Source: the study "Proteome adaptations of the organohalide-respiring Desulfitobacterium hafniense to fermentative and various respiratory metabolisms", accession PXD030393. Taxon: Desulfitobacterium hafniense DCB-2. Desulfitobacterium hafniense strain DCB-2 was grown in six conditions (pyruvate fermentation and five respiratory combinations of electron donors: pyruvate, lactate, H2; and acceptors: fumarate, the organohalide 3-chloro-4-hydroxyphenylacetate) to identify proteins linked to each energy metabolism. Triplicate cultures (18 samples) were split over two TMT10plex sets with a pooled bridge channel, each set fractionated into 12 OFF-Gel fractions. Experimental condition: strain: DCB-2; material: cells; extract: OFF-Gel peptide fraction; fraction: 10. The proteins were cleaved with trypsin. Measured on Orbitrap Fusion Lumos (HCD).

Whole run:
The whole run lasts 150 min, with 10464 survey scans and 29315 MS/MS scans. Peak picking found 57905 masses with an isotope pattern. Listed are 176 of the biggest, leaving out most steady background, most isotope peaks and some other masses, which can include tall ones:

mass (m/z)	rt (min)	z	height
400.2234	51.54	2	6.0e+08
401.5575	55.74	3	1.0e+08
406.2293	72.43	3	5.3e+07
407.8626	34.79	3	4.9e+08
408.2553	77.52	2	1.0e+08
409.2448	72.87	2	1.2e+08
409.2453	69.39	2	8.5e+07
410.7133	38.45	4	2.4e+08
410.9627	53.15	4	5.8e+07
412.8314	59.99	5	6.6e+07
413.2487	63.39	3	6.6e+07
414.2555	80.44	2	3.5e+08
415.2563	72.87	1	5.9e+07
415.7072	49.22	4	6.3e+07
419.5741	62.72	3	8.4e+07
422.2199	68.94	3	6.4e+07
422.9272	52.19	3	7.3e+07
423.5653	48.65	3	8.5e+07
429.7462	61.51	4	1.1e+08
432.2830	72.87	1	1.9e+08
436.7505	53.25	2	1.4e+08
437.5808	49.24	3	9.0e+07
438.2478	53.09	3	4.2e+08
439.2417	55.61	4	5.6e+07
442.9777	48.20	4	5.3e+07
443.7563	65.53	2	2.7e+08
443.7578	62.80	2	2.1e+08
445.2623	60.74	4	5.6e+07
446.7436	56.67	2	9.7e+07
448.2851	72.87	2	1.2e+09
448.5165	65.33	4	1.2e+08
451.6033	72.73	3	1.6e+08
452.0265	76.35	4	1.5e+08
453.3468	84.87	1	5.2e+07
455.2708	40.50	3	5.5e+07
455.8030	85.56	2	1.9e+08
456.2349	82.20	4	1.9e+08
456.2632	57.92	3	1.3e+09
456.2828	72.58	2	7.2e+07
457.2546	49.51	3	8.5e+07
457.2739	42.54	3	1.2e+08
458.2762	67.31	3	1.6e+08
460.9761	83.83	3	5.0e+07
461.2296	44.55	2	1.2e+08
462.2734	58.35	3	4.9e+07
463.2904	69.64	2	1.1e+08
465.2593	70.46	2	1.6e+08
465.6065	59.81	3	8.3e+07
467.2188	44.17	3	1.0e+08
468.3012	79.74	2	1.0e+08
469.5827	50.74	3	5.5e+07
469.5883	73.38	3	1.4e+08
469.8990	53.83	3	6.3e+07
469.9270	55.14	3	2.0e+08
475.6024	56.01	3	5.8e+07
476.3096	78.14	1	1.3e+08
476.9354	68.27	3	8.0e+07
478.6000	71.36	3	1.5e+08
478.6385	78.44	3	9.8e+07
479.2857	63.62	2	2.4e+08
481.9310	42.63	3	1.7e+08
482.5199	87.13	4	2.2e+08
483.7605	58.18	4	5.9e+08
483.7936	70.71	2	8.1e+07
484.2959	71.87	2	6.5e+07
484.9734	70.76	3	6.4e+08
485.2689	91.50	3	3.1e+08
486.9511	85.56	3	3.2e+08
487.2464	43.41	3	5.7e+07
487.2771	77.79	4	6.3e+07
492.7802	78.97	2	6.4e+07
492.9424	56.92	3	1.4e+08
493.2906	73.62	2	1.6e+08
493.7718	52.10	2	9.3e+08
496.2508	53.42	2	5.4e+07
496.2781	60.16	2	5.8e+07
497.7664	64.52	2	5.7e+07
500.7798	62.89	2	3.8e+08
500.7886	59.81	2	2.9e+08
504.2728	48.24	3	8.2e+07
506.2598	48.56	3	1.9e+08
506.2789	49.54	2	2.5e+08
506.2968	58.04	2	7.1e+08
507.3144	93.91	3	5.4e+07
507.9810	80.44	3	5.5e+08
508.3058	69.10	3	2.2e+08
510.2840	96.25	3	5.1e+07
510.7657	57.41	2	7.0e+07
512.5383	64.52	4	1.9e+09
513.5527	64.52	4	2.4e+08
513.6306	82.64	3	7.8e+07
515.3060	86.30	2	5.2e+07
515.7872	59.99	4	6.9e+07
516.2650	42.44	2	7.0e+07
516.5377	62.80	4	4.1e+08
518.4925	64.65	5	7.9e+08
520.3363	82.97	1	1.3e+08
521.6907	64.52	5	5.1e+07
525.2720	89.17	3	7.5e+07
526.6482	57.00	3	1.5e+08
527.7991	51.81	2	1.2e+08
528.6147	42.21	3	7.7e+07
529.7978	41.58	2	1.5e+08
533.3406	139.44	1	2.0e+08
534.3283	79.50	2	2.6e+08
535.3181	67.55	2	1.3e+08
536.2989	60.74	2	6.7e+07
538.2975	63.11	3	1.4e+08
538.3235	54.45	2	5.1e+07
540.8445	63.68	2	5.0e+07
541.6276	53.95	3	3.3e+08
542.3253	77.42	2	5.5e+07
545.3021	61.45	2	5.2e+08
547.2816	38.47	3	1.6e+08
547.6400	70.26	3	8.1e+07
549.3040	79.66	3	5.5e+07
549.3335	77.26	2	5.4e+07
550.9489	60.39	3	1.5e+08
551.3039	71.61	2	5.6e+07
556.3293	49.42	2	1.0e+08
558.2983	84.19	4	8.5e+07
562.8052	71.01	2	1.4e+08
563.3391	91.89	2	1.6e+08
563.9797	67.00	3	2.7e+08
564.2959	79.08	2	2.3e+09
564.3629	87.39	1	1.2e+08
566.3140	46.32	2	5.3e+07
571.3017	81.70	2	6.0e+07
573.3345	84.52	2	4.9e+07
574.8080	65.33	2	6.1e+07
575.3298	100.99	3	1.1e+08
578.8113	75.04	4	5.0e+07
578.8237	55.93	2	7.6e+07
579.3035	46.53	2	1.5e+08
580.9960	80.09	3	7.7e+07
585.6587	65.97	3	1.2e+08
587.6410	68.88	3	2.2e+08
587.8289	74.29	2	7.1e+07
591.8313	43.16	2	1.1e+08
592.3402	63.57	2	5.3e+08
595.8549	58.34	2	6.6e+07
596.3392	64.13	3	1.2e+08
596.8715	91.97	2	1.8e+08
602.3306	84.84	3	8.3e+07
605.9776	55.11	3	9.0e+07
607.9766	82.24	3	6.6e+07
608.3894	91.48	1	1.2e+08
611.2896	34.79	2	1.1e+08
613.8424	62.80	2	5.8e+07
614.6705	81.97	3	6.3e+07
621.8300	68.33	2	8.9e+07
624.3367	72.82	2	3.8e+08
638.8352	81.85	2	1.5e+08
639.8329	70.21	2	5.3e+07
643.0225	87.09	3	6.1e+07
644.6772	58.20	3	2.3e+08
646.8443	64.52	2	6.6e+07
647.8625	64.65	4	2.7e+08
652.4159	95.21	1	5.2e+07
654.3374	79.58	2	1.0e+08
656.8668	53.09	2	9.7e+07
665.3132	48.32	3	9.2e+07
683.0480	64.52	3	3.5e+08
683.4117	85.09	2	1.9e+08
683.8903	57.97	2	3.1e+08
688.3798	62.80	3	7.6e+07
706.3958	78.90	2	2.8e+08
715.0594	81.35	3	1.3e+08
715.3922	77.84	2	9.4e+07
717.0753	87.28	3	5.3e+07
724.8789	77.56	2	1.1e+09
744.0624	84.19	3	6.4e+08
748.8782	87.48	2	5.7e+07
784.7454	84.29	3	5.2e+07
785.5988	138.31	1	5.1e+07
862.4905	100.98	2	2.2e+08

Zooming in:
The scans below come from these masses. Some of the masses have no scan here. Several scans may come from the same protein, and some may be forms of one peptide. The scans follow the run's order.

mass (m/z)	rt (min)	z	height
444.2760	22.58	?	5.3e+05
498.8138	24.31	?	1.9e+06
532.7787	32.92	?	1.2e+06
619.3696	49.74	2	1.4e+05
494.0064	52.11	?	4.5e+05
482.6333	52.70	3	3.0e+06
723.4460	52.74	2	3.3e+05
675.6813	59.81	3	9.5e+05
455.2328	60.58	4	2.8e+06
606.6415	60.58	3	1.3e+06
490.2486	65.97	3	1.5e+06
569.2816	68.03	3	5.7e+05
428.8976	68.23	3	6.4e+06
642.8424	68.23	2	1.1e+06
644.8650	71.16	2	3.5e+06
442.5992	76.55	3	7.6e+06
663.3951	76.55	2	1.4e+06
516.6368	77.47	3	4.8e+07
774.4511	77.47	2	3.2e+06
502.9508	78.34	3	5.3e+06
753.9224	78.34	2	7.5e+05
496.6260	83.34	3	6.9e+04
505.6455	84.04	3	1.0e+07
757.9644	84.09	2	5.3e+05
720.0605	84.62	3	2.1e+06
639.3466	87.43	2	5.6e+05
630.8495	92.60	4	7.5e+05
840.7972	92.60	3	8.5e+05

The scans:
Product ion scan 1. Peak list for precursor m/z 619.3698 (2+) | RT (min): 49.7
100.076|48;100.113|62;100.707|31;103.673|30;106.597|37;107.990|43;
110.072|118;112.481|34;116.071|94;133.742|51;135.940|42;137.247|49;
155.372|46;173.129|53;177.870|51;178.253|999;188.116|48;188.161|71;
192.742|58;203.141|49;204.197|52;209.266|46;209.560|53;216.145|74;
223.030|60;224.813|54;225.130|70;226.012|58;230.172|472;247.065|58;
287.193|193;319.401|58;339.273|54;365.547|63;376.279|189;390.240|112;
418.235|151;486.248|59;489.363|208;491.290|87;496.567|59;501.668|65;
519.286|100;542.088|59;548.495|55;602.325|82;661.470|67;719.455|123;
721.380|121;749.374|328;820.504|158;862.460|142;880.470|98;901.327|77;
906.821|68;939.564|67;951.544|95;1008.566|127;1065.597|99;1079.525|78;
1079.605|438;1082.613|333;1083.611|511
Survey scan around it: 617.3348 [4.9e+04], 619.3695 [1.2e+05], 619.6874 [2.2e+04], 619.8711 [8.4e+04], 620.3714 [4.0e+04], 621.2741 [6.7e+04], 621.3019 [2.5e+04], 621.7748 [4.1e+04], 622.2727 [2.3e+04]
Proposed peptides:
1. (tmt)-GMTTELK(tmt), 0.95
Fragment ions: 230.17 = intact tag, 287.19 = b1, 376.28 = y1, 390.24 = a2, 418.24 = b2, 489.36 = y2, 491.29 = a3, 519.29 = b3, 602.33 = b4-H2O, 719.46 = y4, 721.38 = a5, 749.37 = b5, 820.50 = y5, 862.46 = b6, 951.54 = y6

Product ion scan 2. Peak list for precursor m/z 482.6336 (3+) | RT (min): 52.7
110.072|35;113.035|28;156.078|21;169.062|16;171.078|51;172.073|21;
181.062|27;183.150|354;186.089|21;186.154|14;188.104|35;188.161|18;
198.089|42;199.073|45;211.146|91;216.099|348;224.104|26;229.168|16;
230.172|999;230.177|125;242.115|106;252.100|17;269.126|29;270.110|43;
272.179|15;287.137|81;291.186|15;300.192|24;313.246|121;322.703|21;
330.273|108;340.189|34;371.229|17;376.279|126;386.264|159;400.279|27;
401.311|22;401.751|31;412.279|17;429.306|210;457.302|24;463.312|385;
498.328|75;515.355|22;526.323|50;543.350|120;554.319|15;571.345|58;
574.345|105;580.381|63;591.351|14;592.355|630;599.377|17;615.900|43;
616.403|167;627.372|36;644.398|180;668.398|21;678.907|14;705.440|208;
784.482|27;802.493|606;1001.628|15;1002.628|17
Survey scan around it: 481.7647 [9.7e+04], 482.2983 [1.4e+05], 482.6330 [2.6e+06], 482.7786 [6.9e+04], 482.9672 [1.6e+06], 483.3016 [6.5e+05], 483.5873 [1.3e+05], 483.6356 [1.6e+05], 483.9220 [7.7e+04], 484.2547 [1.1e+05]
Proposed peptides:
1. TNAK(tmt)PIESK(tmt), 0.99
Fragment ions: 183.15 = internal PI-CO, 186.09 = internal NA, 188.10 = a2, 198.09 = b2-H2O, 199.07 = b2-NH3, 211.15 = internal PI, 216.10 = b2, 230.17 = intact tag, 269.13 = b3-H2O, 270.11 = b3-NH3, 287.14 = b3, 322.70 = b4++, 340.19 = internal PIE, 371.23 = b5++, 376.28 = y1, 401.31 = internal AK(tmt)-CO, 401.75 = y5++, 429.31 = internal AK(tmt), 463.31 = y2, 543.35 = internal NAK(tmt), 574.35 = y3-H2O, 580.38 = y6++, 592.36 = y3, 615.90 = y7++, 616.40 = a4, 627.37 = b4-NH3, 644.40 = b4, 705.44 = y4, 784.48 = y5-H2O, 802.49 = y5

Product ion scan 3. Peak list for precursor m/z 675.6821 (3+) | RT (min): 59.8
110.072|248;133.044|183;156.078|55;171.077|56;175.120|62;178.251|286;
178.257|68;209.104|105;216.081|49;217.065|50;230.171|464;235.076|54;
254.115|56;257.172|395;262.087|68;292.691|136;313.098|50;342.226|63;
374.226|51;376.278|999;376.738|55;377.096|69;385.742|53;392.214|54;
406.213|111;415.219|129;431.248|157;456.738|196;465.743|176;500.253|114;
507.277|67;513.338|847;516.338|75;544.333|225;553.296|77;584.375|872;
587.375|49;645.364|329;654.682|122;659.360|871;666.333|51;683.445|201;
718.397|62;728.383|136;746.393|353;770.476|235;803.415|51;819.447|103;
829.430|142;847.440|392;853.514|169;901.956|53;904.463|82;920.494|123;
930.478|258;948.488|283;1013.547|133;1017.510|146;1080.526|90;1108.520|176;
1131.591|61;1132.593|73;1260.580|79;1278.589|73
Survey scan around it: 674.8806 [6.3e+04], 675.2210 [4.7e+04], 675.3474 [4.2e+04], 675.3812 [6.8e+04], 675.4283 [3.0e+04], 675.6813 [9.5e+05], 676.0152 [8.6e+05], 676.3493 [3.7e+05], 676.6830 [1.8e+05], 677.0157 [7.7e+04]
Proposed peptides:
1. (tmt)-SGGLDSTTC(cam)M(ox)SVAHK(tmt), 0.99
Fragment ions: 110.07 = Imm-H, 133.04 = Imm-C(cam), 209.10 = internal AH, 217.07 = internal M(ox)S-H2O, 230.17 = intact tag, 235.08 = internal M(ox)S, 257.17 = y2++, 262.09 = internal TC(cam), 292.69 = y3++, 342.23 = y4++, 374.23 = b2, 376.28 = y1, 376.74 = y5-H2O++, 385.74 = y5++, 431.25 = b3, 513.34 = y2, 516.34 = a4, 544.33 = b4, 584.38 = y3, 659.36 = b5, 683.45 = y4, 718.40 = a6, 728.38 = b6-H2O, 746.39 = b6, 770.48 = y5, 819.45 = a7, 829.43 = b7-H2O, 847.44 = b7, 853.51 = y6-CH4SO, 920.49 = a8, 930.48 = b8-H2O, 948.49 = b8, 1013.55 = y7-CH4SO, 1080.53 = a9, 1108.52 = b9, 1278.59 = b11-CH4SO

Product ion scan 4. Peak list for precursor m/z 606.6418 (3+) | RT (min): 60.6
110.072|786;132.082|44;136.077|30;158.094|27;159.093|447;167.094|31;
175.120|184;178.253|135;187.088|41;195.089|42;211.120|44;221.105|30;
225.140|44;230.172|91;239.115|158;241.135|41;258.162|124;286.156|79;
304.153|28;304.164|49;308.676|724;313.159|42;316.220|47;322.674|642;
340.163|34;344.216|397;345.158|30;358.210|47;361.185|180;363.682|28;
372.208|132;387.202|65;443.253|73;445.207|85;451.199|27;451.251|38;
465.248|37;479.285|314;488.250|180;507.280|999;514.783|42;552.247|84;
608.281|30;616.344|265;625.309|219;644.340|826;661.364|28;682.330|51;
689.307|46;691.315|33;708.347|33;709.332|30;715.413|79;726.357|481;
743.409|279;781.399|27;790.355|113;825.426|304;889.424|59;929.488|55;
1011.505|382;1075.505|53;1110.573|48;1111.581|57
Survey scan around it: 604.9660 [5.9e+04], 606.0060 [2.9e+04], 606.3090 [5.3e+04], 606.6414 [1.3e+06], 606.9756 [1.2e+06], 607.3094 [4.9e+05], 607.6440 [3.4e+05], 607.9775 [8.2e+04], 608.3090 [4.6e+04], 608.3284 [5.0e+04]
Proposed peptides:
1. (tmt)-NYHVWVTHTM(ox)ER, 0.99
Fragment ions: 110.07 = Imm-H, 136.08 = Imm-Y, 158.09 = y1-NH3, 159.09 = Imm-W, 175.12 = y1, 211.12 = internal TH-CO, 221.11 = internal TH-H2O, 230.17 = intact tag, 239.12 = internal TH, 286.16 = y2-H2O, 304.16 = y2, 313.16 = y5-CH4SO++, 316.22 = a1, 322.67 = b3++, 340.16 = internal THT, 344.22 = b1, 345.16 = y5++, 372.21 = b4++, 387.20 = y3-CH4SO, 451.20 = y3, 465.25 = b5++, 479.29 = a2, 488.25 = y4-CH4SO, 507.28 = b2, 514.78 = b6++, 552.25 = y4, 616.34 = a3, 625.31 = y5-CH4SO, 644.34 = b3, 689.31 = y5, 715.41 = a4, 726.36 = y6-CH4SO, 743.41 = b4, 790.36 = y6, 825.43 = y7-CH4SO, 889.42 = y7, 929.49 = b5, 1011.51 = y8-CH4SO, 1075.51 = y8, 1110.57 = y9-CH4SO, 1111.58 = y9-CH4SO iso1

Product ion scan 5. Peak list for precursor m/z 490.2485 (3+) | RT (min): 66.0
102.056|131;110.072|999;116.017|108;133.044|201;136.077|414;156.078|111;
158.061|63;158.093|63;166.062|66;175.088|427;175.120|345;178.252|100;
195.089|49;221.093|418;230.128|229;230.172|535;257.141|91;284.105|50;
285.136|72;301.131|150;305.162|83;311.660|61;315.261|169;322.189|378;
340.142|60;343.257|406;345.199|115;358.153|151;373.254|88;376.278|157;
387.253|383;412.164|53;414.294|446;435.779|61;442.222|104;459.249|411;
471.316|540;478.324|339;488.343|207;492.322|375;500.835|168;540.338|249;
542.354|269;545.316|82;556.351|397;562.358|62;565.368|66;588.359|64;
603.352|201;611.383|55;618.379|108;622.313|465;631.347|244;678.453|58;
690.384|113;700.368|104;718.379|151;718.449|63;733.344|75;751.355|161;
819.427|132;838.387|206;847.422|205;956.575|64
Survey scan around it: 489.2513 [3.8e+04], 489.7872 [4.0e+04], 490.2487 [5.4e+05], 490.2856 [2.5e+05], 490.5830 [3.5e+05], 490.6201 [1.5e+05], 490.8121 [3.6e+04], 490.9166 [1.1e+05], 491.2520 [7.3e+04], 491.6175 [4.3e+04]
Proposed peptides:
1. (tmt)-IAGC(cam)SEYHFR, 0.99
Fragment ions: 102.06 = Imm-E, 110.07 = Imm-H, 133.04 = Imm-C(cam), 136.08 = Imm-Y, 158.09 = y1-NH3, 175.12 = y1, 230.13 = y3++, 230.17 = intact tag, 257.14 = internal HF-CO, 285.14 = internal HF, 301.13 = internal YH, 305.16 = y2-NH3, 311.66 = y4++, 315.26 = a1, 322.19 = y2, 343.26 = b1, 414.29 = b2, 442.22 = y3-NH3, 459.25 = y3, 471.32 = b3, 603.35 = a4, 622.31 = y4, 631.35 = b4, 690.38 = a5, 700.37 = b5-H2O, 718.38 = b5, 733.34 = y5-H2O, 751.36 = y5, 819.43 = a6, 838.39 = y6, 847.42 = b6

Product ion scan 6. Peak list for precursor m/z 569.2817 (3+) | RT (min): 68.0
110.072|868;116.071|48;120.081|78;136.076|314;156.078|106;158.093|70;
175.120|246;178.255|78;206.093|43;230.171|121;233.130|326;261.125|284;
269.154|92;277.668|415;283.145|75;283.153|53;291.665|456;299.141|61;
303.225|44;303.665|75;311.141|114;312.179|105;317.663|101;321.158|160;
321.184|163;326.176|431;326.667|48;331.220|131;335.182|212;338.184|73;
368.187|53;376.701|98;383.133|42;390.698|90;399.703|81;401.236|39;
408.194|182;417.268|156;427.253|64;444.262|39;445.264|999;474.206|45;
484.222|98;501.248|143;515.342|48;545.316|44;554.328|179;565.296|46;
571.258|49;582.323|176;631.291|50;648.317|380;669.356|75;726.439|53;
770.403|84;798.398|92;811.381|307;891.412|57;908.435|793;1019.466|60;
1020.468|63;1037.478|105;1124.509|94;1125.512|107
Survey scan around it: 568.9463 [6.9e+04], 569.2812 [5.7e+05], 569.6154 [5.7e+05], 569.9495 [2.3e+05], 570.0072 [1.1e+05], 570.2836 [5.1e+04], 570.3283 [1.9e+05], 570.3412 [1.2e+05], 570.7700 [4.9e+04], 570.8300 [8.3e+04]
Proposed peptides:
1. (tmt)-TNHSEPYFYYR, 0.99
Fragment ions: 110.07 = Imm-H, 120.08 = Imm-F, 136.08 = Imm-Y, 158.09 = y1-NH3, 175.12 = y1, 230.17 = intact tag, 233.13 = internal PY-CO, 261.13 = internal PY, 283.15 = internal YF-CO, 283.15 = b3-NH3++, 291.67 = b3++, 303.23 = a1, 311.14 = internal YF, 321.16 = y2-NH3, 326.18 = b4-H2O++, 326.67 = b4-NH3++, 331.22 = b1, 335.18 = b4++, 338.18 = y2, 390.70 = b5-H2O++, 399.70 = b5++, 408.19 = internal PYF, 417.27 = a2, 427.25 = b2-H2O, 445.26 = b2, 474.21 = internal YFY, 484.22 = y3-NH3, 501.25 = y3, 554.33 = a3, 565.30 = b3-NH3, 571.26 = internal PYFY, 582.32 = b3, 631.29 = y9++, 648.32 = y4, 669.36 = b4, 770.40 = a5, 798.40 = b5, 811.38 = y5, 891.41 = y6-NH3, 908.44 = y6, 1019.47 = y7-H2O, 1020.47 = y7-H2O iso1, 1037.48 = y7, 1124.51 = y8, 1125.51 = y8 iso1

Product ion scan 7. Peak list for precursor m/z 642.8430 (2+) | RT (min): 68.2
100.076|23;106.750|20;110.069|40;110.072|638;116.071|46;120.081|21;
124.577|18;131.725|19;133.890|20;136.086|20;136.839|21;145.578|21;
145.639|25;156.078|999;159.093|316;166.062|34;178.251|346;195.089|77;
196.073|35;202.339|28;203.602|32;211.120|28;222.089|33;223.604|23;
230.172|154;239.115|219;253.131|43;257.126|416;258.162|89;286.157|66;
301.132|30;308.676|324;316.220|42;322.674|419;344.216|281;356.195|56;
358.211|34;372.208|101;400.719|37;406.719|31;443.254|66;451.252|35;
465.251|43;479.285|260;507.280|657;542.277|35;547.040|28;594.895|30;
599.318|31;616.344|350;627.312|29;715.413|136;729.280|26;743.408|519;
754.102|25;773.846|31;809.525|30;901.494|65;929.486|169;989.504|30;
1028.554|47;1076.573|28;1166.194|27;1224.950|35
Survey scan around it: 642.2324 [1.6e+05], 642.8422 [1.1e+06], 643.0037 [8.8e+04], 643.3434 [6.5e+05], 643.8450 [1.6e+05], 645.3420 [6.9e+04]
Against scan 4, the neutral mass is about 533.23 Da lighter. The peaks in common include that scan's b1, b2, b4, b4++, b5 and b5++. Moved by the same mass: that scan's y5 to 156.08 (y1 here), y6 to 257.13 (y2 here), y7 to 356.20 (y3 here), y8 to 542.28 (y4 here).
Proposed peptides:
1. (tmt)-NYHVWVTH, 0.98
Fragment ions: 110.07 = Imm-H, 156.08 = y1, 159.09 = Imm-W, 230.17 = intact tag, 239.12 = y2-H2O, 257.13 = y2, 258.16 = internal VW-CO, 286.16 = internal VW, 301.13 = internal YH, 316.22 = a1, 344.22 = b1, 356.20 = y3, 372.21 = b4++, 465.25 = b5++, 479.29 = a2, 507.28 = b2, 542.28 = y4, 616.34 = a3, 627.31 = b3-NH3, 715.41 = a4, 743.41 = b4, 901.49 = a5, 929.49 = b5, 1028.55 = b6

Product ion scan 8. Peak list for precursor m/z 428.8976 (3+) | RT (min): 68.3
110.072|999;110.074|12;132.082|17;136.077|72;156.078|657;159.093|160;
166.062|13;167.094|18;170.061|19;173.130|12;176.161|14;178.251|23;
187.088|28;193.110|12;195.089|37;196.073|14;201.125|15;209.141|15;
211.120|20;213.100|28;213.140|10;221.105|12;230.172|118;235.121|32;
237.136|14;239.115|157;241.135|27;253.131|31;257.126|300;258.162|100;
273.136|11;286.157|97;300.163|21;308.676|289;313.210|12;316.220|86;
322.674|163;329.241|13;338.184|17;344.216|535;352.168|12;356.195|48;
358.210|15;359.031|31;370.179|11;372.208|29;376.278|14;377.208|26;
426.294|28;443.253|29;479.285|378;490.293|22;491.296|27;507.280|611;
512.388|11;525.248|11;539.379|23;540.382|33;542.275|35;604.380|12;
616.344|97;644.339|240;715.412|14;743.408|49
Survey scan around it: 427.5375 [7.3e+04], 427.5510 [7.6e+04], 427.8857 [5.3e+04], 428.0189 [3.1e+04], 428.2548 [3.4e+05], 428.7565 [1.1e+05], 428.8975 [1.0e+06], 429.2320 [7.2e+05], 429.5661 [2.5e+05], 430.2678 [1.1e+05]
Same neutral mass as scan 7, in a different charge state and at about the same time. Recurring here: that scan's b1, b2, b4, b4++, y1, y2, y3 and y4.
Proposed peptides:
1. (tmt)-NYHVWVTH, 0.99
Fragment ions: 110.07 = Imm-H, 136.08 = Imm-Y, 156.08 = y1, 159.09 = Imm-W, 173.13 = internal VT-CO, 201.13 = internal VT, 209.14 = internal HV-CO, 230.17 = intact tag, 237.14 = internal HV, 239.12 = y2-H2O, 257.13 = y2, 258.16 = internal VW-CO, 286.16 = internal VW, 316.22 = a1, 322.67 = b3++, 338.18 = y3-H2O, 344.22 = b1, 356.20 = y3, 372.21 = b4++, 479.29 = a2, 507.28 = b2, 542.28 = y4, 616.34 = a3, 644.34 = b3, 715.41 = a4, 743.41 = b4

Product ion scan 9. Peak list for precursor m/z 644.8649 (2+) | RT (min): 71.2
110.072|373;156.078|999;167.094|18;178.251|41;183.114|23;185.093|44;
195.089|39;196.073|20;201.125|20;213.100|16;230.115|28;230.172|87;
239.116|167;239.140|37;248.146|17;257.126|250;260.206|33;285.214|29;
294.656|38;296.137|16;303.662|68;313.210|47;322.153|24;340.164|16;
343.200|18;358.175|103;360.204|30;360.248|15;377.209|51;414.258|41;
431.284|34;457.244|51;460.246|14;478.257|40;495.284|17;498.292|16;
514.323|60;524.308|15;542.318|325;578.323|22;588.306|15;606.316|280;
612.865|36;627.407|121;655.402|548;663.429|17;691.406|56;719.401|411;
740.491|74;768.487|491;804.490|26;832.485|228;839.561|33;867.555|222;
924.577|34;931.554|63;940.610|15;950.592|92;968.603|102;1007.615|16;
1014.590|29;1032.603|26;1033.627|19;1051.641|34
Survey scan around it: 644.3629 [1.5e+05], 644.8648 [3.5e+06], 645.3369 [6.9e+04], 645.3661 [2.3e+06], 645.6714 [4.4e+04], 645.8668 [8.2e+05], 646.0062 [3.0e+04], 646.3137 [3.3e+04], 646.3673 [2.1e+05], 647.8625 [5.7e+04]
Proposed peptides:
1. (tmt)-M(ox)TQLIVTTH, 0.99
Fragment ions: 110.07 = Imm-H, 156.08 = y1, 183.11 = internal VT-H2O, 201.13 = internal VT, 230.12 = internal TQ, 230.17 = intact tag, 239.12 = y2-H2O, 257.13 = y2, 340.16 = y3-H2O, 343.20 = internal TQL, 358.18 = y3, 377.21 = b1, 414.26 = b2-CH4SO, 457.24 = y4, 460.25 = b2-H2O, 478.26 = b2, 542.32 = b3-CH4SO, 578.32 = a3, 588.31 = b3-H2O, 606.32 = b3, 612.87 = prec-CH4SO++, 655.40 = b4-CH4SO, 691.41 = a4, 719.40 = b4, 768.49 = b5-CH4SO, 804.49 = a5, 832.49 = b5, 867.56 = b6-CH4SO, 931.55 = b6, 968.60 = b7-CH4SO, 1014.59 = b7-H2O, 1032.60 = b7

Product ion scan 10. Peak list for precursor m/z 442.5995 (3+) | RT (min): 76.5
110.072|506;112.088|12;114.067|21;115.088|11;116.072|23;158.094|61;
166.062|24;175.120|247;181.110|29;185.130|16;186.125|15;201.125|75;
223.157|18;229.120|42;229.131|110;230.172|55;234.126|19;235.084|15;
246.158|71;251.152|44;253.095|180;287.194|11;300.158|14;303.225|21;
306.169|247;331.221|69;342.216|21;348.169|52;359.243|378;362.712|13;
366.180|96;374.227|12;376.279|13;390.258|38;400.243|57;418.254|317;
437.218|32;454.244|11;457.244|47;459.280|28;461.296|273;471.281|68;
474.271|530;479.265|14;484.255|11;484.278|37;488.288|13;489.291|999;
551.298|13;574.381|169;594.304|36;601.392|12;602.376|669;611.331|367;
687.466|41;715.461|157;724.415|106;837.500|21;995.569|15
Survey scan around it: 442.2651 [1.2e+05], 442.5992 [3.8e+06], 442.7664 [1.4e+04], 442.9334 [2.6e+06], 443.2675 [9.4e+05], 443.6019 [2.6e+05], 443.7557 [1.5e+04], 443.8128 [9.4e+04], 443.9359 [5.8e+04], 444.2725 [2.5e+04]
Proposed peptides:
1. (tmt)-TSALLHDIAR, 0.99
Fragment ions: 110.07 = Imm-H, 112.09 = Imm-R-NH3, 158.09 = y1-NH3, 175.12 = y1, 185.13 = internal AL, 201.13 = internal DI-CO, 223.16 = internal LH-CO, 229.12 = internal DI, 229.13 = y2-NH3, 230.17 = intact tag, 246.16 = y2, 251.15 = internal LH, 253.10 = internal HD, 300.16 = internal DIA, 303.23 = a1, 306.17 = y5++, 331.22 = b1, 342.22 = y3-NH3, 359.24 = y3, 362.71 = y6++, 366.18 = internal LHD, 390.26 = a2, 400.24 = b2-H2O, 418.25 = b2, 437.22 = internal HDIA, 457.24 = y4-NH3, 461.30 = a3, 471.28 = b3-H2O, 474.27 = y4, 479.27 = internal LLHD, 484.28 = b7++, 489.29 = b3, 574.38 = a4, 594.30 = y5-NH3, 602.38 = b4, 611.33 = y5, 687.47 = a5, 715.46 = b5, 724.42 = y6, 837.50 = y7, 995.57 = y9

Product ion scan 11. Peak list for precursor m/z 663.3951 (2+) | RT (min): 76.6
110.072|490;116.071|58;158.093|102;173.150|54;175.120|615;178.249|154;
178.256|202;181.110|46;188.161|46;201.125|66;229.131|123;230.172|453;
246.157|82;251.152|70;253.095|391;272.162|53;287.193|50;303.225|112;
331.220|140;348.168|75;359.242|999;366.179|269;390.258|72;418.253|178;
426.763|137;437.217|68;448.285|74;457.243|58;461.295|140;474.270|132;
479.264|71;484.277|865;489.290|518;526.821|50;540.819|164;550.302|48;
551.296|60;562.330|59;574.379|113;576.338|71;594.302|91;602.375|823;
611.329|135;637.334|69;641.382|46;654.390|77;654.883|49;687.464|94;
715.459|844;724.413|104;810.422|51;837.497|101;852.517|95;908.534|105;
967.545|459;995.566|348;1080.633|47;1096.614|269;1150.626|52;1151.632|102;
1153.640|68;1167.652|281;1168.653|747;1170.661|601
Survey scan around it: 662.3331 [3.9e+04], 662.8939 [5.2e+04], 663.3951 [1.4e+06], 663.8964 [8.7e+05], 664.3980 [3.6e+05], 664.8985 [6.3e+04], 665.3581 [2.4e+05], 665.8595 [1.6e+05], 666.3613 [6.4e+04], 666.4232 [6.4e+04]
The same neutral mass as scan 10, in a different charge state and at about the same time. The peaks in common include scan 10's y1, y2, y3, y4, y5, y6, y7 and y9.
Proposed peptides:
1. (tmt)-TSALLHDIAR, 0.99
Fragment ions: 110.07 = Imm-H, 158.09 = y1-NH3, 175.12 = y1, 229.13 = y2-NH3, 230.17 = intact tag, 246.16 = y2, 251.15 = internal LH, 253.10 = internal HD, 272.16 = internal SAL, 303.23 = a1, 331.22 = b1, 359.24 = y3, 366.18 = internal LHD, 390.26 = a2, 418.25 = b2, 426.76 = b6++, 437.22 = internal HDIA, 457.24 = y4-NH3, 461.30 = a3, 474.27 = y4, 479.26 = internal LLHD, 484.28 = b7++, 489.29 = b3, 540.82 = b8++, 574.38 = a4, 576.34 = b9++, 594.30 = y5-NH3, 602.38 = b4, 611.33 = y5, 654.39 = prec-H2O++, 654.88 = prec-NH3++, 687.46 = a5, 715.46 = b5, 724.41 = y6, 837.50 = y7, 852.52 = b6, 908.53 = y8, 967.55 = b7, 995.57 = y9, 1080.63 = b8

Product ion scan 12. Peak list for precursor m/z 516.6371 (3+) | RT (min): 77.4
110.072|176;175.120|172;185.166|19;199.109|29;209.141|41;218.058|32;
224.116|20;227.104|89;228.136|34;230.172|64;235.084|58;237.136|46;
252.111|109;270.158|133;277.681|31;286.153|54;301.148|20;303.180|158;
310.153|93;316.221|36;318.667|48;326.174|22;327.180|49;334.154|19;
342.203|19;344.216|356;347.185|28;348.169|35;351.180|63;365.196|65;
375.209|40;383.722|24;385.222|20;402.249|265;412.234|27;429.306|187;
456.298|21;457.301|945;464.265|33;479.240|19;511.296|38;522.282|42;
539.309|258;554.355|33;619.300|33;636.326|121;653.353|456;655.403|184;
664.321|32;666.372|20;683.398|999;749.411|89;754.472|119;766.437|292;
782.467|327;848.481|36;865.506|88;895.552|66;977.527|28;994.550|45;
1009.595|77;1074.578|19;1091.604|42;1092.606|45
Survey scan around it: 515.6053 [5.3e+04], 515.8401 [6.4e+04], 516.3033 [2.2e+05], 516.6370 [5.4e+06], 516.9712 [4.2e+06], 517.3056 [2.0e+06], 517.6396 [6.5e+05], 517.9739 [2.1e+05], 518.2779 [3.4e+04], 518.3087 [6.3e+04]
Proposed peptides:
1. (tmt)-NLPEVLNHVQR, 0.99
Fragment ions: 110.07 = Imm-H, 175.12 = y1, 199.11 = internal PE-CO, 209.14 = internal HV-CO, 224.12 = internal NH-CO, 227.10 = internal PE, 228.14 = internal LN, 230.17 = intact tag, 237.14 = internal HV, 252.11 = internal NH, 270.16 = y4++, 286.15 = y2-NH3, 303.18 = y2, 316.22 = a1, 318.67 = y5-NH3++, 326.17 = internal PEV, 327.18 = y5++, 342.20 = internal EVL, 344.22 = b1, 351.18 = internal NHV, 365.20 = internal LNH, 375.21 = y6-NH3++, 383.72 = y6++, 385.22 = y3-NH3, 402.25 = y3, 429.31 = a2, 457.30 = b2, 464.27 = internal VLNH, 479.24 = internal NHVQ, 522.28 = y4-NH3, 539.31 = y4, 554.36 = b3, 636.33 = y5-NH3, 653.35 = y5, 655.40 = a4, 666.37 = b4-NH3, 683.40 = b4, 749.41 = y6-NH3, 754.47 = a5, 766.44 = y6, 782.47 = b5, 848.48 = y7-NH3, 865.51 = y7, 895.55 = b6, 977.53 = y8-NH3, 994.55 = y8, 1009.60 = b7, 1074.58 = y9-NH3, 1091.60 = y9, 1092.61 = y9 iso1

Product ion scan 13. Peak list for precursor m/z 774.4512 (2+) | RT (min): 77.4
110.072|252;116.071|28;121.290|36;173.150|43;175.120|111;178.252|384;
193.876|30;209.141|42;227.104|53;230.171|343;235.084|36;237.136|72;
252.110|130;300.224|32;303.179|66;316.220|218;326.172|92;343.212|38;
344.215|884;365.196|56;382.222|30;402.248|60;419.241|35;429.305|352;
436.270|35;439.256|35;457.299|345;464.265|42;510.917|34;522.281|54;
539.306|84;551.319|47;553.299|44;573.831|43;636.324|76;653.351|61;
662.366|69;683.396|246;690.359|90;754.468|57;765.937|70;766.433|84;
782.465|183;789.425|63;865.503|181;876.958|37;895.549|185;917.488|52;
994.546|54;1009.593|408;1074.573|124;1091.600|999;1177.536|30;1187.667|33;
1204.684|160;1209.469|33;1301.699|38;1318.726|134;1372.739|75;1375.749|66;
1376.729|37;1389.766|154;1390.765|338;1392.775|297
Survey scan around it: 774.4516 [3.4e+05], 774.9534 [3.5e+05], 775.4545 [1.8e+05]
Same neutral mass as scan 12, at another charge and at about the same time. The peaks in common include scan 12's y2, y3, y4, y5, y6, y7, y8 and y9.
Proposed peptides:
1. (tmt)-NLPEVLNHVQR, 0.99
Fragment ions: 110.07 = Imm-H, 175.12 = y1, 209.14 = internal HV-CO, 227.10 = internal PE, 230.17 = intact tag, 237.14 = internal HV, 252.11 = internal NH, 303.18 = y2, 316.22 = a1, 326.17 = internal PEV, 344.22 = b1, 365.20 = internal LNH, 402.25 = y3, 429.31 = a2, 439.26 = internal LPEV, 457.30 = b2, 464.27 = internal VLNH, 522.28 = y4-NH3, 539.31 = y4, 553.30 = internal PEVLN, 573.83 = b8++, 636.32 = y5-NH3, 653.35 = y5, 683.40 = b4, 690.36 = internal PEVLNH, 754.47 = a5, 765.94 = prec-NH3++, 766.43 = y6, 782.47 = b5, 865.50 = y7, 895.55 = b6, 994.55 = y8, 1009.59 = b7, 1074.57 = y9-NH3, 1091.60 = y9, 1187.67 = y10-NH3, 1204.68 = y10

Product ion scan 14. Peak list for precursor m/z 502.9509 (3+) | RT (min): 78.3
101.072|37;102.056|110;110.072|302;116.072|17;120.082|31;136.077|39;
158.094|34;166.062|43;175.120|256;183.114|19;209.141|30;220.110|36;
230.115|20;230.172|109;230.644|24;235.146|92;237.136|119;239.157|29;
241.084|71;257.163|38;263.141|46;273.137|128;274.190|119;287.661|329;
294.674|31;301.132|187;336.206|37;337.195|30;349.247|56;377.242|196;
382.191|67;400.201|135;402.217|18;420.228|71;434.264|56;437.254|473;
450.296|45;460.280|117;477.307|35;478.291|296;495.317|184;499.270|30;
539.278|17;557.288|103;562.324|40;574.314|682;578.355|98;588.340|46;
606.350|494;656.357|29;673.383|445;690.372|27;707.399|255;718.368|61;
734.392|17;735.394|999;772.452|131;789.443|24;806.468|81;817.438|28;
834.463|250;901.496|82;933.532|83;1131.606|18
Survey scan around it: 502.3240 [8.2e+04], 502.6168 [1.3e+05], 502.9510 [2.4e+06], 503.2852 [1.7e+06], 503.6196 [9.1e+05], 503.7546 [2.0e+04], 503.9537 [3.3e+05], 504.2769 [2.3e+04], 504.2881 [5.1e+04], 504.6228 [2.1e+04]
Proposed peptides:
1. (tmt)-FTQEVVHYVR, 0.99
Fragment ions: 101.07 = Imm-Q, 102.06 = Imm-E, 110.07 = Imm-H, 120.08 = Imm-F, 136.08 = Imm-Y, 158.09 = y1-NH3, 175.12 = y1, 209.14 = internal VH-CO, 230.12 = internal TQ, 230.17 = intact tag, 235.15 = internal YV-CO, 237.14 = internal VH, 257.16 = y2-NH3, 263.14 = internal YV, 273.14 = internal HY-CO, 274.19 = y2, 287.66 = y4++, 301.13 = internal HY, 336.21 = internal VVH, 337.20 = y5++, 349.25 = a1, 377.24 = b1, 400.20 = internal VHY, 420.23 = y3-NH3, 437.25 = y3, 450.30 = a2, 460.28 = b2-H2O, 478.29 = b2, 499.27 = internal VVHY, 557.29 = y4-NH3, 574.31 = y4, 578.36 = a3, 588.34 = b3-H2O, 606.35 = b3, 656.36 = y5-NH3, 673.38 = y5, 707.40 = a4, 718.37 = b4-NH3, 735.39 = b4, 772.45 = y6, 806.47 = a5, 817.44 = b5-NH3, 834.46 = b5, 901.50 = y7, 933.53 = b6

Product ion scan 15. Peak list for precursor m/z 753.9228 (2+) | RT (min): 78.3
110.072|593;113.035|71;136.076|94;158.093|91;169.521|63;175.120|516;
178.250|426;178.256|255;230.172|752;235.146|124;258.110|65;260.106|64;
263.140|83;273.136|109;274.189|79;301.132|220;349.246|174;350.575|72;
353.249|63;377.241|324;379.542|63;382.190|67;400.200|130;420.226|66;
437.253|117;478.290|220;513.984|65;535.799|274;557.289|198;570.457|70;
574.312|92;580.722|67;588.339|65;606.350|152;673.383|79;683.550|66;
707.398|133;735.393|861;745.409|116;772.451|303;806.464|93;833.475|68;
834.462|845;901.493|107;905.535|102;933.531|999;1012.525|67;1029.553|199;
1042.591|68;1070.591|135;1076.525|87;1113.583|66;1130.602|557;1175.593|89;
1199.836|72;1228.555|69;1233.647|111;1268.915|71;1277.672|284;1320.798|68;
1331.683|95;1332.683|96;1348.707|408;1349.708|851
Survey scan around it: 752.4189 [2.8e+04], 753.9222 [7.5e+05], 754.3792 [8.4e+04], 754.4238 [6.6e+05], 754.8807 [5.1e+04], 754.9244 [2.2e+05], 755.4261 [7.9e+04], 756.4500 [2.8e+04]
Same neutral mass as scan 14, in a different charge state and at about the same time. The peaks in common include that scan's b6, y1, y2, y3, y4, y5, y6 and y7.
Proposed peptides:
1. (tmt)-FTQEVVHYVR, 0.99
Fragment ions: 110.07 = Imm-H, 136.08 = Imm-Y, 158.09 = y1-NH3, 175.12 = y1, 230.17 = intact tag, 235.15 = internal YV-CO, 258.11 = internal QE, 263.14 = internal YV, 273.14 = internal HY-CO, 274.19 = y2, 301.13 = internal HY, 349.25 = a1, 377.24 = b1, 400.20 = internal VHY, 420.23 = y3-NH3, 437.25 = y3, 478.29 = b2, 535.80 = b7++, 557.29 = y4-NH3, 574.31 = y4, 588.34 = b3-H2O, 606.35 = b3, 673.38 = y5, 707.40 = a4, 735.39 = b4, 745.41 = prec-NH3++, 772.45 = y6, 806.46 = a5, 834.46 = b5, 901.49 = y7, 905.54 = a6, 933.53 = b6, 1012.53 = y8-NH3, 1029.55 = y8, 1042.59 = a7, 1070.59 = b7, 1113.58 = y9-NH3, 1130.60 = y9, 1233.65 = b8

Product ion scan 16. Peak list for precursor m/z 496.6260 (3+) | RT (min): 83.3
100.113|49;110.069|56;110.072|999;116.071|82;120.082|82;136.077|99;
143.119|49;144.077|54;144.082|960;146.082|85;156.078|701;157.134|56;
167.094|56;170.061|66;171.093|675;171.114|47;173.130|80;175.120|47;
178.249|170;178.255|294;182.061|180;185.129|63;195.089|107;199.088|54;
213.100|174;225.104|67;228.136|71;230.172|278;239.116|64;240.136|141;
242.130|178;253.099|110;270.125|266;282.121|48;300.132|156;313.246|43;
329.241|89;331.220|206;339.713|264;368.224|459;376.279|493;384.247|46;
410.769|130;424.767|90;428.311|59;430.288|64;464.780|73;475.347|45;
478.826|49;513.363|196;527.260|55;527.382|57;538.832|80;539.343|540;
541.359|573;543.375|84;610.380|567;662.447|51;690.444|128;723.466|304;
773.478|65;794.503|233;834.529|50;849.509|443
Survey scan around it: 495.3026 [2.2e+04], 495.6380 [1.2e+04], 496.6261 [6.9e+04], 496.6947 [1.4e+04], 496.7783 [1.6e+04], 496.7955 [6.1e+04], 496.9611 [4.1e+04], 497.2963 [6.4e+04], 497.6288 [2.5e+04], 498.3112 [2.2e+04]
Proposed peptides:
1. (tmt)-TPLHGIINISGH, 0.99
Fragment ions: 110.07 = Imm-H, 156.08 = y1, 195.09 = y2-H2O, 213.10 = y2, 230.17 = intact tag, 282.12 = y3-H2O, 300.13 = y3, 331.22 = b1, 339.71 = b4++, 368.22 = b5++, 424.77 = b6++, 513.36 = a3, 527.26 = y5, 541.36 = b3

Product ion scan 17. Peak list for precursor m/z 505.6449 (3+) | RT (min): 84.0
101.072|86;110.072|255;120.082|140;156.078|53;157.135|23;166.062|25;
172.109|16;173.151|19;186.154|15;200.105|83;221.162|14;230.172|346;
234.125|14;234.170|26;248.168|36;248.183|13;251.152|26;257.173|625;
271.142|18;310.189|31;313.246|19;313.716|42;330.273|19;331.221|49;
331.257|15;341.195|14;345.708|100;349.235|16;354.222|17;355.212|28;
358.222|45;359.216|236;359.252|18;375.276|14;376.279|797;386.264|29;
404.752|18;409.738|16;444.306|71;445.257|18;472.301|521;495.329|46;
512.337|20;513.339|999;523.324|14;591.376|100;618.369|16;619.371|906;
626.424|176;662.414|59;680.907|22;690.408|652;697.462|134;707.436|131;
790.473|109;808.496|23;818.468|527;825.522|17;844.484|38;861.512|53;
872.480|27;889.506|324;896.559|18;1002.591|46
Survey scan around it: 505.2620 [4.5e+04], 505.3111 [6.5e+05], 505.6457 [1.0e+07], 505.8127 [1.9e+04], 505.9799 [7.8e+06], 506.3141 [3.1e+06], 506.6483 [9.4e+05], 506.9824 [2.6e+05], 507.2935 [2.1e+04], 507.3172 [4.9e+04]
Proposed peptides:
1. (tmt)-ELFAQAIHK(tmt), 0.99
Fragment ions: 101.07 = Imm-Q, 110.07 = Imm-H, 120.08 = Imm-F, 172.11 = internal AQ-CO, 200.11 = internal AQ, 230.17 = intact tag, 251.15 = internal IH, 257.17 = y2++, 271.14 = internal AQA, 313.72 = y3++, 331.22 = a1, 349.24 = y4++, 359.22 = b1, 359.25 = y1-NH3, 376.28 = y1, 404.75 = y5-NH3++, 444.31 = a2, 472.30 = b2, 495.33 = y2-H2O, 513.34 = y2, 591.38 = a3, 619.37 = b3, 626.42 = y3, 662.41 = a4, 690.41 = b4, 697.46 = y4, 790.47 = a5, 808.50 = y5-NH3, 818.47 = b5, 825.52 = y5, 861.51 = a6, 872.48 = b6-NH3, 889.51 = b6, 896.56 = y6, 1002.59 = b7

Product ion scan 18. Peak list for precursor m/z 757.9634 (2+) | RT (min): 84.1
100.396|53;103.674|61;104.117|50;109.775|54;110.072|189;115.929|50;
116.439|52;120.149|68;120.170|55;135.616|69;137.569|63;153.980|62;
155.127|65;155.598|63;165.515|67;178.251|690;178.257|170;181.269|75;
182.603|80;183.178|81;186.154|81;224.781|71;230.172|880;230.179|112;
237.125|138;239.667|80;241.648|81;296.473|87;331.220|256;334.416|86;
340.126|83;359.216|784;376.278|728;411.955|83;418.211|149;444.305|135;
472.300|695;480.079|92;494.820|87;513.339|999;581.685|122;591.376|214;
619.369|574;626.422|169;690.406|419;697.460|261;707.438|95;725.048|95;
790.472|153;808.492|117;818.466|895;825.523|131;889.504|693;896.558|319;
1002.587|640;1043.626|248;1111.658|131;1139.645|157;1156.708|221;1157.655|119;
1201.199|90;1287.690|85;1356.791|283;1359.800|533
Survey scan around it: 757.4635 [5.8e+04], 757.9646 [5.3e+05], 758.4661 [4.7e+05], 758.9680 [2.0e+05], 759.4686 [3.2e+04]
The same neutral mass as scan 17, in a different charge state and at about the same time. Shared peaks include that scan's b6, b7, y1, y2, y3, y4, y5 and y6.
Proposed peptides:
1. (tmt)-ELFAQAIHK(tmt), 0.99
Fragment ions: 110.07 = Imm-H, 230.17 = intact tag, 331.22 = a1, 359.22 = b1, 376.28 = y1, 418.21 = internal FAQA, 444.31 = a2, 472.30 = b2, 513.34 = y2, 591.38 = a3, 619.37 = b3, 626.42 = y3, 690.41 = b4, 697.46 = y4, 790.47 = a5, 808.49 = y5-NH3, 818.47 = b5, 825.52 = y5, 889.50 = b6, 896.56 = y6, 1002.59 = b7, 1043.63 = y7, 1111.66 = a8, 1139.65 = b8, 1156.71 = y8

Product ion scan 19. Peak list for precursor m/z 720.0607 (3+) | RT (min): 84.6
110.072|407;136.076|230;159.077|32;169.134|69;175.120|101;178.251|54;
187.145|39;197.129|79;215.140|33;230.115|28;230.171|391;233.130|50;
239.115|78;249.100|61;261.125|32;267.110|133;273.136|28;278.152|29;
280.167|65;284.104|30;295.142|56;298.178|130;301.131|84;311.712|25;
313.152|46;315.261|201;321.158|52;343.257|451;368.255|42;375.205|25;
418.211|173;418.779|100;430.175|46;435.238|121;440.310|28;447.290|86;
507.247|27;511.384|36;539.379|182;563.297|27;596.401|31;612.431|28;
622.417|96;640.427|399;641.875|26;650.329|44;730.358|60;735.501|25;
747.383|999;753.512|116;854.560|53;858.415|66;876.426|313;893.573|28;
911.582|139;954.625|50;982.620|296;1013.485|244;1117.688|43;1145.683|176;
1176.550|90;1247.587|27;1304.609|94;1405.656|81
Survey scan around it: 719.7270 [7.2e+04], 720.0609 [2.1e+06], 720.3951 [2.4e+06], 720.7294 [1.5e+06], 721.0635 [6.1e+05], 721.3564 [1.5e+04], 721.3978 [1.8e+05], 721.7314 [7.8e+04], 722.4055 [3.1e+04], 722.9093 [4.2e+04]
Proposed peptides:
1. (tmt)-IPVTITGAYHEPSQPYR, 0.99
Fragment ions: 110.07 = Imm-H, 136.08 = Imm-Y, 159.08 = internal TG, 169.13 = internal PV-CO, 175.12 = y1, 187.15 = internal TI-CO, 197.13 = internal PV, 215.14 = internal TI, 230.12 = internal TGA, 230.17 = intact tag, 233.13 = internal PY-CO, 239.12 = internal HE-CO, 249.10 = internal HE-H2O, 261.13 = internal PY, 267.11 = internal HE, 273.14 = internal YH-CO, 280.17 = internal PVT-H2O, 295.14 = internal PSQ-H2O, 298.18 = internal PVT, 301.13 = internal YH, 313.15 = internal PSQ, 315.26 = a1, 321.16 = y2-NH3, 343.26 = b1, 418.21 = y3-NH3, 430.18 = internal YHE, 435.24 = y3, 440.31 = b2, 507.25 = y8++, 511.38 = a3, 539.38 = b3, 563.30 = y4, 612.43 = a4, 622.42 = b4-H2O, 640.43 = b4, 641.88 = b10++, 650.33 = y5, 730.36 = y6-NH3, 735.50 = b5-H2O, 747.38 = y6, 753.51 = b5, 854.56 = b6, 858.42 = y7-H2O, 876.43 = y7, 893.57 = b7-H2O, 911.58 = b7, 954.63 = a8, 982.62 = b8, 1013.49 = y8, 1117.69 = a9, 1145.68 = b9, 1176.55 = y9, 1247.59 = y10, 1304.61 = y11, 1405.66 = y12

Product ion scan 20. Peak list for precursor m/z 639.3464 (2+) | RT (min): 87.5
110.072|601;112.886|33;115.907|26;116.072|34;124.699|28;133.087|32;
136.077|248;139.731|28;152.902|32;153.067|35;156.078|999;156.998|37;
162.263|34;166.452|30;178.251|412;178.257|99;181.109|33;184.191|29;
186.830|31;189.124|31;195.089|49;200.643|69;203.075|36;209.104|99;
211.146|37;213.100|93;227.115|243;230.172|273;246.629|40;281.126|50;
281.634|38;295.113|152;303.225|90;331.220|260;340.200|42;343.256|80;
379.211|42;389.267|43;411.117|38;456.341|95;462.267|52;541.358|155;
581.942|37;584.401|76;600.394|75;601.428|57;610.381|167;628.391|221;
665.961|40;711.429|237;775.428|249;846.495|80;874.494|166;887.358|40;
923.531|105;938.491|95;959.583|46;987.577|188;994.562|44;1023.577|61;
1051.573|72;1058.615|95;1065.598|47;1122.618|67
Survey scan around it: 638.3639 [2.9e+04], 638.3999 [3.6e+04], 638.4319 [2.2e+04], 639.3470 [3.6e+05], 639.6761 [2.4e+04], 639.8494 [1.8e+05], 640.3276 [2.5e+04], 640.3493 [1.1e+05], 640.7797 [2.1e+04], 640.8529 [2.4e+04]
Proposed peptides:
1. (tmt)-TPLSM(ox)YLAH, 0.99
Fragment ions: 110.07 = Imm-H, 136.08 = Imm-Y, 156.08 = y1, 209.10 = y2-H2O, 211.15 = internal PL, 227.12 = y2, 230.17 = intact tag, 303.23 = a1, 331.22 = b1, 340.20 = y3, 541.36 = b3, 600.39 = a4, 610.38 = b4-H2O, 628.39 = b4, 711.43 = b5-CH4SO, 775.43 = b5, 874.49 = b6-CH4SO, 938.49 = b6, 987.58 = b7-CH4SO, 1023.58 = a7, 1051.57 = b7, 1058.62 = b8-CH4SO, 1122.62 = b8

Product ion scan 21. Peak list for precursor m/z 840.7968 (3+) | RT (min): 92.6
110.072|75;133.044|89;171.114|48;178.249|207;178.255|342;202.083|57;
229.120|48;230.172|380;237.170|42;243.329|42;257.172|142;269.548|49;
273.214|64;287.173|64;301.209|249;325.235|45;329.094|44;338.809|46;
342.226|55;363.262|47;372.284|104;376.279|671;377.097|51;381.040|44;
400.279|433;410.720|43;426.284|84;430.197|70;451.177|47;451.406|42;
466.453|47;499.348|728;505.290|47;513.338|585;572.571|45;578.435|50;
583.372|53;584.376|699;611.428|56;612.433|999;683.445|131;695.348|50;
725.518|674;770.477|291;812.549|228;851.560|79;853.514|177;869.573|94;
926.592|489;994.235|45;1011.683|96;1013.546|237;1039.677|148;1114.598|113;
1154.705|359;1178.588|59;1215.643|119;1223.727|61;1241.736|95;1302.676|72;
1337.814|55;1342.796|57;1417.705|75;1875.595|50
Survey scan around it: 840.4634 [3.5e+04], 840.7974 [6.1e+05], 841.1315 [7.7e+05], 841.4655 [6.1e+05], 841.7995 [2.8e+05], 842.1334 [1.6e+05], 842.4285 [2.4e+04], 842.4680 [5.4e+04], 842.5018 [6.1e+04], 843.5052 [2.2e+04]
Against scan 3, the neutral mass is about 495.34 Da heavier. Recurring here: that scan's y1, y2, y2++, y3, y4, y4++ and y5. Moved by the same mass: that scan's b2 to 869.57 (b7 here), b3 to 926.59 (b8 here), b4 to 1039.68 (b9 here), b5 to 1154.71 (b10 here), b6 to 1241.74 (b11 here).
Proposed peptides:
1. (tmt)-AVVLLSGGLDSTTC(cam)M(ox)SVAHK(tmt), 0.99
Fragment ions: 110.07 = Imm-H, 133.04 = Imm-C(cam), 171.11 = internal GL, 202.08 = internal SGG, 229.12 = internal LD, 230.17 = intact tag, 257.17 = y2++, 273.21 = a1, 301.21 = b1, 342.23 = y4++, 372.28 = a2, 376.28 = y1, 400.28 = b2, 499.35 = b3, 513.34 = y2, 584.38 = y3, 612.43 = b4, 683.45 = y4, 725.52 = b5, 770.48 = y5, 812.55 = b6, 851.56 = b7-H2O, 853.51 = y6-CH4SO, 869.57 = b7, 926.59 = b8, 1011.68 = a9, 1013.55 = y7-CH4SO, 1039.68 = b9, 1114.60 = y8-CH4SO, 1154.71 = b10, 1178.59 = y8, 1215.64 = y9-CH4SO, 1223.73 = b11-H2O, 1241.74 = b11, 1302.68 = y10-CH4SO, 1342.80 = b12, 1417.71 = y11-CH4SO

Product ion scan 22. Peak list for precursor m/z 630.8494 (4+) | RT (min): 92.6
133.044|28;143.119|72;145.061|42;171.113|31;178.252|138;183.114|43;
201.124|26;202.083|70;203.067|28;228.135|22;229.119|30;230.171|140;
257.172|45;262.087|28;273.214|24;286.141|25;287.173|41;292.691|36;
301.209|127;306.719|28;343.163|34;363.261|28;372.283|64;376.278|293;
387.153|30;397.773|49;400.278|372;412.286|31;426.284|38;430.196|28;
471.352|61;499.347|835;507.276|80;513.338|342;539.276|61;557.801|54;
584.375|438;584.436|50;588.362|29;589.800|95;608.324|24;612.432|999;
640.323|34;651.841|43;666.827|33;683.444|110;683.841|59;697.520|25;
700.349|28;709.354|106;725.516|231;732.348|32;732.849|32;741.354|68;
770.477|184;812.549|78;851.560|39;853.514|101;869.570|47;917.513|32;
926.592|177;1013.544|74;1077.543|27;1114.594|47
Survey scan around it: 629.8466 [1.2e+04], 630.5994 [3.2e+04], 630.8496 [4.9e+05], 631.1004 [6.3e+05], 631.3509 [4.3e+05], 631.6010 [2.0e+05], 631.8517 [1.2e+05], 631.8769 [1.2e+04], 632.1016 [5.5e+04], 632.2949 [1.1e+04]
Same neutral mass as scan 21, in a different charge state and at about the same time. Shared peaks include scan 21's b7, b8, y1, y2, y2++, y3, y4 and y5.
Proposed peptides:
1. (tmt)-AVVLLSGGLDSTTC(cam)M(ox)SVAHK(tmt), 0.99
Fragment ions: 133.04 = Imm-C(cam), 143.12 = internal GL-CO, 145.06 = internal SG, 171.11 = internal GL, 183.11 = internal LS-H2O, 201.12 = internal LS, 202.08 = internal SGG, 203.07 = internal DS, 228.14 = internal GGL, 229.12 = internal LD, 230.17 = intact tag, 257.17 = y2++, 262.09 = internal TC(cam), 273.21 = a1, 286.14 = internal GLD, 292.69 = y3++, 301.21 = b1, 343.16 = internal GGLD, 372.28 = a2, 376.28 = y1, 400.28 = b2, 471.35 = a3, 499.35 = b3, 507.28 = y7-CH4SO++, 513.34 = y2, 539.28 = y7++, 557.80 = y8-CH4SO++, 584.38 = y3, 584.44 = a4, 589.80 = y8++, 608.32 = y9-CH4SO++, 612.43 = b4, 640.32 = y9++, 651.84 = y10-CH4SO++, 683.44 = y4, 683.84 = y10++, 697.52 = a5, 709.35 = y11-CH4SO++, 725.52 = b5, 732.35 = y11-H2O++, 732.85 = y11-H2O++ iso1, 741.35 = y11++, 770.48 = y5, 812.55 = b6, 851.56 = b7-H2O, 853.51 = y6-CH4SO, 869.57 = b7, 917.51 = y6, 926.59 = b8, 1013.54 = y7-CH4SO, 1077.54 = y7, 1114.59 = y8-CH4SO

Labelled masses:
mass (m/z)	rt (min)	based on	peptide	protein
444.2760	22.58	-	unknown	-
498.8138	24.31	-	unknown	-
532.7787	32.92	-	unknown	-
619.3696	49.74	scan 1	(tmt)-GMTTELK(tmt)	groEL
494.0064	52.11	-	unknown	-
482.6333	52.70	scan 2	TNAK(tmt)PIESK(tmt)	groEL
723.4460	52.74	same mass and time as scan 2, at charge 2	TNAK(tmt)PIESK(tmt)	groEL
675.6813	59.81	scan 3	(tmt)-SGGLDSTTC(cam)M(ox)SVAHK(tmt)	queC (or a close relative)
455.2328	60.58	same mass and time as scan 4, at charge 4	(tmt)-NYHVWVTHTM(ox)ER	ispE
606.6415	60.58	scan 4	(tmt)-NYHVWVTHTM(ox)ER	ispE
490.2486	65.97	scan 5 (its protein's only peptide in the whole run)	(tmt)-IAGC(cam)SEYHFR	Transcriptional regulator, AraC family (B8FSN2) (rests on one peptide)
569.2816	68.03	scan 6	(tmt)-TNHSEPYFYYR	SMC domain protein (B8FY67)
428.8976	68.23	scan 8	(tmt)-NYHVWVTH	ispE
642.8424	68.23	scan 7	(tmt)-NYHVWVTH	ispE
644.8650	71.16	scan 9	(tmt)-M(ox)TQLIVTTH	SMC domain protein (B8FY67)
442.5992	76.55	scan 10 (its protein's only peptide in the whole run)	(tmt)-TSALLHDIAR	Metal dependent phosphohydrolase (B8G0A1) (rests on one peptide)
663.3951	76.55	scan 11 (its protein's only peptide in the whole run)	(tmt)-TSALLHDIAR	Metal dependent phosphohydrolase (B8G0A1) (rests on one peptide)
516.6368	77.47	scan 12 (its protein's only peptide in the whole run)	(tmt)-NLPEVLNHVQR	Precorrin-2 C20-methyltransferase (B8G235) (rests on one peptide)
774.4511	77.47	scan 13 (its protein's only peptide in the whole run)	(tmt)-NLPEVLNHVQR	Precorrin-2 C20-methyltransferase (B8G235) (rests on one peptide)
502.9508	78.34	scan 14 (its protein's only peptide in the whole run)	(tmt)-FTQEVVHYVR	Acyl-coenzyme A synthetase/AMP-(Fatty) acid ligase-like protein (B8FWY0) (rests on one peptide)
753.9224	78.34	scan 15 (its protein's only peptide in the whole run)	(tmt)-FTQEVVHYVR	Acyl-coenzyme A synthetase/AMP-(Fatty) acid ligase-like protein (B8FWY0) (rests on one peptide)
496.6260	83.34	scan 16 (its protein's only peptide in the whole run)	(tmt)-TPLHGIINISGH	Stage 0 sporulation protein A homolog (B8FU11) (rests on one peptide)
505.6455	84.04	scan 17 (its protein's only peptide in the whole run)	(tmt)-ELFAQAIHK(tmt)	Sigma54 specific transcriptional regulator, Fis family (B8G0V4) (rests on one peptide)
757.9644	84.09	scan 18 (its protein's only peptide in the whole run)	(tmt)-ELFAQAIHK(tmt)	Sigma54 specific transcriptional regulator, Fis family (B8G0V4) (rests on one peptide)
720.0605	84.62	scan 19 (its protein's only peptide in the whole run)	(tmt)-IPVTITGAYHEPSQPYR	Filamentation induced by cAMP protein Fic (B8FY50) (rests on one peptide)
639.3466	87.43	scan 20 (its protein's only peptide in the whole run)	(tmt)-TPLSM(ox)YLAH	Dhaf_4252 (or a close relative) (rests on one peptide)
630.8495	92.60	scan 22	(tmt)-AVVLLSGGLDSTTC(cam)M(ox)SVAHK(tmt)	queC (or a close relative)
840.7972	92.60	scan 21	(tmt)-AVVLLSGGLDSTTC(cam)M(ox)SVAHK(tmt)	queC (or a close relative)

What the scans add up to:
- Scans 1 and 2: 2 peptides of Chaperonin GroEL (groEL, B8FNT7). These scans cover residues 132-140 and 180-186 of its 544 residues.
- Scans 3, 21 and 22: 2 peptides of 7-cyano-7-deazaguanine synthase (queC, B8G1I4). These scans cover residues 4-23 of its 233 residues. Each could also come from a close relative.
- Scans 4, 7 and 8: 2 peptides of 4-diphosphocytidyl-2-C-methyl-D-erythritol kinase (ispE, B8FY51). These scans cover residues 274-285 of its 290 residues.
- Scans 6 and 9: 2 peptides of SMC domain protein (Dhaf_0103, B8FY67). These scans cover residues 127-137 and 329-337 of its 395 residues.